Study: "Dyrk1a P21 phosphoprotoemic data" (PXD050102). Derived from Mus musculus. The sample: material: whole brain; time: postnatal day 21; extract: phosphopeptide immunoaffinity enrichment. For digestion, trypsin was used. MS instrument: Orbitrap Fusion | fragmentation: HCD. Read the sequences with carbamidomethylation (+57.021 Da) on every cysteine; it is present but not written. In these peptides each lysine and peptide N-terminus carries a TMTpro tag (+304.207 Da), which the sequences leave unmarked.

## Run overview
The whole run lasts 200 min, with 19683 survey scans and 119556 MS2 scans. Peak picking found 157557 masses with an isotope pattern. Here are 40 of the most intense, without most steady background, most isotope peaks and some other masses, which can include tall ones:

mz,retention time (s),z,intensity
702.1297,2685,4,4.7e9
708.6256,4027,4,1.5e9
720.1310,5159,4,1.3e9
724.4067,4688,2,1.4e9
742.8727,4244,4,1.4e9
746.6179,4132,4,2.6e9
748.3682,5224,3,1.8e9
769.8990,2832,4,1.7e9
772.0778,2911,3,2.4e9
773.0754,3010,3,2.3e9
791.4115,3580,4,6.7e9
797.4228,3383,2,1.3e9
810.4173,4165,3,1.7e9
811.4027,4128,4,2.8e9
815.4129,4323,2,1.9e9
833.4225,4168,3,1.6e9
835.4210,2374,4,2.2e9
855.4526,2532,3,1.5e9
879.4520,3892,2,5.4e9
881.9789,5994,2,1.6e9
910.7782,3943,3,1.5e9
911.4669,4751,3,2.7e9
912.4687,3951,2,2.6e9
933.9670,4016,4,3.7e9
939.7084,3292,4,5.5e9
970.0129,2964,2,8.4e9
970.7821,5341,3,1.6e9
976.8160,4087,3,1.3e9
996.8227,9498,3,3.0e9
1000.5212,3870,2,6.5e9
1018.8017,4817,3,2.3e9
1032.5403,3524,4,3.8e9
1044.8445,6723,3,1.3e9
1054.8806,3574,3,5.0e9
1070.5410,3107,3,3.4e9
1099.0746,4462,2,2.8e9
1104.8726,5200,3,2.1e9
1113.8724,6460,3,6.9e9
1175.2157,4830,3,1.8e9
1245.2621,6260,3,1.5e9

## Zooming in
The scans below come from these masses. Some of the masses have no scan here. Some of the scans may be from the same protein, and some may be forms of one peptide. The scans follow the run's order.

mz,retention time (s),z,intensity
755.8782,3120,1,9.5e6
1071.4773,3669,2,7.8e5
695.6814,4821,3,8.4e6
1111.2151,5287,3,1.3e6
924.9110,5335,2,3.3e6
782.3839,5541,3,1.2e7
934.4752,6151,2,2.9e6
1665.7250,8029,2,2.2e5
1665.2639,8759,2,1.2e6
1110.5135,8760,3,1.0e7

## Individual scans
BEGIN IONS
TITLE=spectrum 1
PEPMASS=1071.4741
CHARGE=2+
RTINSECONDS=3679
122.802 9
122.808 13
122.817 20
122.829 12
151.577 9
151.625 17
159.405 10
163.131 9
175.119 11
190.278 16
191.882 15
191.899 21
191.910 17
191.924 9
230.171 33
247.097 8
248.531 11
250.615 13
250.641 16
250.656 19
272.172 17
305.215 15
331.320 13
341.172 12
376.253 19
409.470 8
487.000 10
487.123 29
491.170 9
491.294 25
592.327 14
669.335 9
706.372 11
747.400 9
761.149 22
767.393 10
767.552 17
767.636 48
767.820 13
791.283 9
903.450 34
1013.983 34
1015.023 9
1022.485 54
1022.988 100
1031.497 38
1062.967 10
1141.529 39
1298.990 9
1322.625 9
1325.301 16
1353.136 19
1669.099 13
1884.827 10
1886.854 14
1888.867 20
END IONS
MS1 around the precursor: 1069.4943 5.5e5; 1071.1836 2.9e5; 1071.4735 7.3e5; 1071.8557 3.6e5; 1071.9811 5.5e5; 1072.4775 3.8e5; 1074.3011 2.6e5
Labelled peaks: 175.119 = y1, 272.172 = y2, 305.215 = intact tag, 376.253 = b1, 592.327 = b3, 669.335 = y5, 706.372 = b4, 903.450 = b6-H3PO4, 1022.485 = precursor-H3PO4²⁺, 1022.988 = precursor-H3PO4²⁺+i, 1062.967 = precursor-NH3²⁺, 1141.529 = y10
Match: ASENQS[Phospho]PSSSNYFSPR, highly likely, 90%

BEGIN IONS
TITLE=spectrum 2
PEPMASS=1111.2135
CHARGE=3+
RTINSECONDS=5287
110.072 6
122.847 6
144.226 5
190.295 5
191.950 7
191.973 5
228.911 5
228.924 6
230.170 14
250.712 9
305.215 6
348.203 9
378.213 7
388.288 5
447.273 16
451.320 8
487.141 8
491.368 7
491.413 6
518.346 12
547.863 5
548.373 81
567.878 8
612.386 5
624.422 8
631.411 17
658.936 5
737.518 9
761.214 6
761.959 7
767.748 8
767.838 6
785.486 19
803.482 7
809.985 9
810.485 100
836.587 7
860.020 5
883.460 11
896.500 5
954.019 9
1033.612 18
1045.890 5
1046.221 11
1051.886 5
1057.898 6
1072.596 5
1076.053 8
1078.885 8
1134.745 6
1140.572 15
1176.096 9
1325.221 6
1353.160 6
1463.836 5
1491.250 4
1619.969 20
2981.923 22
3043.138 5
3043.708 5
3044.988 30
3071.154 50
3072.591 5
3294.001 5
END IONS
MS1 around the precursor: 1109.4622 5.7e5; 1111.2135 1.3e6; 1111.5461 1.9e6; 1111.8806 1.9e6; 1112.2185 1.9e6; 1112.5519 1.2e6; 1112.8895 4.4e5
Labelled peaks: 305.215 = intact tag, 451.320 = y1, 518.346 = b4²⁺, 548.373 = y2, 567.878 = b5²⁺, 624.422 = b6²⁺, 631.411 = y3-H3PO4, 658.936 = b7-H3PO4²⁺, 737.518 = b1, 785.486 = y5-H3PO4, 836.587 = b2, 883.460 = y5, 896.500 = b11-H3PO4²⁺, 954.019 = b12-H3PO4²⁺, 1076.053 = b14-H3PO4²⁺, 1134.745 = b5, 1140.572 = b15-H3PO4²⁺, 1176.096 = b16-H3PO4²⁺
Match: KVAQVLS[Phospho]CEGEDEDEAPGT[Phospho]PK, almost certain, 99%

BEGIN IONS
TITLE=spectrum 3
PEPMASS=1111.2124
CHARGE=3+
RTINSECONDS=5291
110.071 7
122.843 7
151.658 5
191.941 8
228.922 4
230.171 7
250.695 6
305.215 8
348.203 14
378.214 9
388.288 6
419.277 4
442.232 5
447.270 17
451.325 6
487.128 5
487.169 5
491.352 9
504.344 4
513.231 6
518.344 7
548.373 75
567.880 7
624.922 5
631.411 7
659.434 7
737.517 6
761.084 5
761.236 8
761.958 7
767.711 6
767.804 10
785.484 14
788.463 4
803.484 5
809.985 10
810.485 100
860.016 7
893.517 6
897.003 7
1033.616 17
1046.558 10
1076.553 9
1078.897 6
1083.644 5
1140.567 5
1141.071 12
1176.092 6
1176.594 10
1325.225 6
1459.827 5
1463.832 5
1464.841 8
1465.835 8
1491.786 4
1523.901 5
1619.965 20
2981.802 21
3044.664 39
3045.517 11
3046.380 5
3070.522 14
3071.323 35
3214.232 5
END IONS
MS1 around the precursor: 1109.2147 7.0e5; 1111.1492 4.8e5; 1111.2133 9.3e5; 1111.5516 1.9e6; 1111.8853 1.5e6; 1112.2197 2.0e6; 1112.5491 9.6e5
The same precursor as scan 2 and at about the same time. Recurring here: scan 2's b1, b4²⁺, b5²⁺, y1 and y2.
Labelled peaks: 305.215 = intact tag, 442.232 = y5²⁺, 451.325 = y1, 518.344 = b4²⁺, 548.373 = y2, 567.880 = b5²⁺, 631.411 = y3-H3PO4, 737.517 = b1, 785.484 = y5-H3PO4, 1140.567 = b15-H3PO4²⁺, 1141.071 = b15-H3PO4²⁺+i, 1176.092 = b16-H3PO4²⁺, 1176.594 = b16-H3PO4²⁺+i
Match: KVAQVLS[Phospho]CEGEDEDEAPGT[Phospho]PK, highly likely, 90%

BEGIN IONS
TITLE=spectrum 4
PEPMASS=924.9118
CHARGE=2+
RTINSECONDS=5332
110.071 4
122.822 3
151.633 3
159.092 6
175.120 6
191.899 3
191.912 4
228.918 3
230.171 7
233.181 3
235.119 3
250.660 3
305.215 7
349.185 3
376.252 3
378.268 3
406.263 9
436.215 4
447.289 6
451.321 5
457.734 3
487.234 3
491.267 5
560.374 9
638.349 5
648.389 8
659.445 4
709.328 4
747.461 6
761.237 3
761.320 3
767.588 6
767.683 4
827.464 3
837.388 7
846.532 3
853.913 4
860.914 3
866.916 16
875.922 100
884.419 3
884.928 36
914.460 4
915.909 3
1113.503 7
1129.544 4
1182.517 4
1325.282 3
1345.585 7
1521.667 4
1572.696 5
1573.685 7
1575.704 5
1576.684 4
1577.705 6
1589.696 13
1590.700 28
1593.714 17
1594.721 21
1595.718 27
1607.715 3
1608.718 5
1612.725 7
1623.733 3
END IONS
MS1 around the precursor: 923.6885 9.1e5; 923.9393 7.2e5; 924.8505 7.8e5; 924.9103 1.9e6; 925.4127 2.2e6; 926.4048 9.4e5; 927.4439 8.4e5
Labelled peaks: 159.092 = Imm-W, 175.120 = y1, 305.215 = intact tag, 349.185 = y3, 378.268 = a1, 406.263 = b1, 436.215 = y4, 638.349 = b3-H3PO4, 709.328 = y6, 837.388 = y7, 875.922 = precursor-H3PO4²⁺, 914.460 = b5-H3PO4, 915.909 = precursor-H2O²⁺, 1113.503 = y9, 1129.544 = b7-H3PO4, 1182.517 = y10-H3PO4, 1345.585 = y11-H3PO4
Match: TYS[Phospho]FEQSWSSSR, highly likely, 85%

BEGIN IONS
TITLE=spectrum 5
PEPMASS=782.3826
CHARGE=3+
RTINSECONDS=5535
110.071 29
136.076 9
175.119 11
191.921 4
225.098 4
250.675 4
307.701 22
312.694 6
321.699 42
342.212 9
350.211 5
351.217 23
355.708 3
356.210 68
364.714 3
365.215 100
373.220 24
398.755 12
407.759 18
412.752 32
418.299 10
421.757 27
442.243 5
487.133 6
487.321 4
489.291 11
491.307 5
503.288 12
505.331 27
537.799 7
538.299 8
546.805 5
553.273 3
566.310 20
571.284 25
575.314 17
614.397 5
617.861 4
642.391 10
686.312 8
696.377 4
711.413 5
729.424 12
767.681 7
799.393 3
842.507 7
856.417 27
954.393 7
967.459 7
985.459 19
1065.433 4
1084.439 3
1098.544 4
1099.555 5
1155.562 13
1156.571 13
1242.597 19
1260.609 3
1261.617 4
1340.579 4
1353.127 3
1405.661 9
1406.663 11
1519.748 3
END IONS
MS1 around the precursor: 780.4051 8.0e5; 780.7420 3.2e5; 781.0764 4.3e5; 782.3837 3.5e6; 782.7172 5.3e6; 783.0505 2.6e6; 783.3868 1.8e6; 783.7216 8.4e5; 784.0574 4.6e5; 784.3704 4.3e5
Labelled peaks: 110.071 = Imm-H, 136.076 = Imm-Y, 175.119 = y1, 225.098 = int(SH), 312.694 = b3-H2O²⁺, 321.699 = b3²⁺, 356.210 = b4-H2O²⁺, 365.215 = b4²⁺, 373.220 = y3, 412.752 = b5-H2O²⁺, 418.299 = b1, 421.757 = b5²⁺, 442.243 = y4-H3PO4, 487.321 = b2-H2O, 503.288 = b6²⁺, 505.331 = b2, 537.799 = b7-H2O²⁺, 538.299 = b7-H2O²⁺+i, 546.805 = b7²⁺, 566.310 = b8-H2O²⁺, 571.284 = y5-H3PO4, 575.314 = b8²⁺, 614.397 = a3, 642.391 = b3, 686.312 = y6-H3PO4, 696.377 = b10²⁺, 711.413 = b4-H2O, 729.424 = b4, 799.393 = y7-H3PO4, 842.507 = b5, 856.417 = y8-H3PO4, 954.393 = y8, 985.459 = y9-H3PO4, 1065.433 = y9-H2O, 1098.544 = y10-H3PO4, 1099.555 = y10-H3PO4+i, 1155.562 = y11-H3PO4, 1156.571 = y11-H3PO4+i, 1242.597 = y12-H3PO4, 1340.579 = y12, 1405.661 = y13-H3PO4, 1406.663 = y13-H3PO4+i
Match: ISHSLYSGIEGLDES[Phospho]PTR, almost certain, 99%

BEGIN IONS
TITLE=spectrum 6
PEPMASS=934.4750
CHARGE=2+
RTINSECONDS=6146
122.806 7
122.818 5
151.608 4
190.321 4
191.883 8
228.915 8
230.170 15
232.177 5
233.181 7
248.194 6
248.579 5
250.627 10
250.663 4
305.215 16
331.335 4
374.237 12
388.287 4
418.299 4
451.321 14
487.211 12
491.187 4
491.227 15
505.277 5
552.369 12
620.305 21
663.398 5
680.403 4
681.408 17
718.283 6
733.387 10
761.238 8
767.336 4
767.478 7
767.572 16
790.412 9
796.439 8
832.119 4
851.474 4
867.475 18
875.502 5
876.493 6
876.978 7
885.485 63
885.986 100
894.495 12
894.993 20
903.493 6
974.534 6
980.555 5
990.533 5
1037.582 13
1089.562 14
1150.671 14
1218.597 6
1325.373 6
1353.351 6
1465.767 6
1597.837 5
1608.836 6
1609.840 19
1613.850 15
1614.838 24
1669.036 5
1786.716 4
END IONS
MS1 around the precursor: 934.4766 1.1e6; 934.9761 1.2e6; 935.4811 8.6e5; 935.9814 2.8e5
Labelled peaks: 305.215 = intact tag, 451.321 = y1, 505.277 = b2-H3PO4, 552.369 = y2, 620.305 = b3-H3PO4, 663.398 = y3-H2O, 681.408 = y3, 718.283 = b3, 733.387 = b4-H3PO4, 790.412 = b5-H3PO4, 796.439 = y4, 867.475 = y5, 885.485 = precursor-H3PO4²⁺, 885.986 = precursor-H3PO4²⁺+i, 903.493 = b6-H3PO4, 974.534 = b7-H3PO4, 980.555 = y6, 1037.582 = y7, 1089.562 = b8-H3PO4, 1150.671 = y8, 1218.597 = b9-H3PO4
Match: S[Phospho]MDLGIADETK, almost certain, 99%

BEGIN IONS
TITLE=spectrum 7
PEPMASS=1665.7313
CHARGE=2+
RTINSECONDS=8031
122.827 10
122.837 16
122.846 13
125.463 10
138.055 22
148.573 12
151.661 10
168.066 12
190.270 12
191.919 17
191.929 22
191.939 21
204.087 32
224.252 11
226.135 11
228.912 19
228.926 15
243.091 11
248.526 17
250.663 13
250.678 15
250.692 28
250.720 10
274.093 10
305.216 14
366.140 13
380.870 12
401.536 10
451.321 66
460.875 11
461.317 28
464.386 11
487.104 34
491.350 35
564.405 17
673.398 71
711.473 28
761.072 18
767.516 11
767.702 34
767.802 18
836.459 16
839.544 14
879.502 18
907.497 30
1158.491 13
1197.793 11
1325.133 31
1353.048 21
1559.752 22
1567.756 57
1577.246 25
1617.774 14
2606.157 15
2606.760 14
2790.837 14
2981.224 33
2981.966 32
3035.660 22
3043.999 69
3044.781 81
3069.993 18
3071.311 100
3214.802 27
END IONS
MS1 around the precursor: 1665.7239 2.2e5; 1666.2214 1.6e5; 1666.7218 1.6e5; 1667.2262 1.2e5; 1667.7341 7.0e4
Labelled peaks: 305.216 = intact tag, 451.321 = y1, 461.317 = b1, 564.405 = y2, 673.398 = b3, 711.473 = y3, 836.459 = b4, 879.502 = a5, 907.497 = b5
Match: RPDYAPMES[Phospho]S[Phospho]DEEDEEFQFIK, highly likely, 90%

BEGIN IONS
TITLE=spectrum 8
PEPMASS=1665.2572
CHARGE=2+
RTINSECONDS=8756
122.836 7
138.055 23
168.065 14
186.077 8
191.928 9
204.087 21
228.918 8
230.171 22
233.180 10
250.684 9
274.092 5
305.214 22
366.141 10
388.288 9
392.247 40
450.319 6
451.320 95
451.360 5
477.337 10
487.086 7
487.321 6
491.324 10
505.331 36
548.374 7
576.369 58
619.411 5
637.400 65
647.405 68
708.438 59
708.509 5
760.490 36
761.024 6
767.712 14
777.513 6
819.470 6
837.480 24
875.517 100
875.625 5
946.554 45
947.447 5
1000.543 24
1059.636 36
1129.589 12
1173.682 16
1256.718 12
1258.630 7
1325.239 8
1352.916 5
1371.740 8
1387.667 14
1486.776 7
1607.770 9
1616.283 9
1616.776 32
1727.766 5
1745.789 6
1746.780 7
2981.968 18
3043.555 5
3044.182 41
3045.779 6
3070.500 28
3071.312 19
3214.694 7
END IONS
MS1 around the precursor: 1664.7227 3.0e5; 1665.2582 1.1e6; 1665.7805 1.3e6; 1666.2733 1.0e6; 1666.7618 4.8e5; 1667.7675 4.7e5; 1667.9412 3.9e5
Labelled peaks: 305.214 = intact tag, 392.247 = b1, 451.320 = y1, 477.337 = a2, 487.321 = b2-H2O, 505.331 = b2, 548.374 = a3, 576.369 = b3, 619.411 = a4, 637.400 = y2, 647.405 = b4, 708.438 = y3, 760.490 = b5, 819.470 = y4-H2O, 837.480 = y4, 875.517 = b6, 946.554 = b7, 1000.543 = y5, 1059.636 = b8, 1129.589 = y6, 1173.682 = b9, 1256.718 = b10-H3PO4, 1258.630 = y7, 1371.740 = b11-H3PO4, 1387.667 = y8, 1486.776 = b12-H3PO4, 1616.283 = precursor-H3PO4²⁺, 1616.776 = precursor-H3PO4²⁺+i, 1727.766 = y11-H2O, 1745.789 = y11, 1746.780 = y11+i
Match: SLAALDALNT[Phospho]DDENDEEEYEAWK, almost certain, 99%

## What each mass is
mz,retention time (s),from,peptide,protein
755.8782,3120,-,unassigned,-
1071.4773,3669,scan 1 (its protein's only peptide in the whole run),ASENQS[Phospho]PSSSNYFSPR,Zbtb22 (rests on one peptide)
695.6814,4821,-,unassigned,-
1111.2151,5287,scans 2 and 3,KVAQVLS[Phospho]CEGEDEDEAPGT[Phospho]PK,Lig1
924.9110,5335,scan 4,TYS[Phospho]FEQSWSSSR,Pard3
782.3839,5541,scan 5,ISHSLYSGIEGLDES[Phospho]PTR,Pard3
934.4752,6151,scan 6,S[Phospho]MDLGIADETK,Pard3
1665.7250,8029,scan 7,RPDYAPMES[Phospho]S[Phospho]DEEDEEFQFIK,Mfap1a
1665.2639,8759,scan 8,SLAALDALNT[Phospho]DDENDEEEYEAWK,Mfap1a
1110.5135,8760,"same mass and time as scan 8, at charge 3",SLAALDALNT[Phospho]DDENDEEEYEAWK,Mfap1a

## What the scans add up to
- Scans 4, 5 and 6: 3 peptides of Partitioning defective 3 homolog (Pard3, A5D6P2). These scans cover residues 714-731, 849-859 and 1171-1182 of its 1334 residues.
- Scans 7 and 8: 2 peptides of Microfibrillar-associated protein 1A (Mfap1a, C0HKD8). These scans cover residues 44-64 and 258-280 of its 439 residues.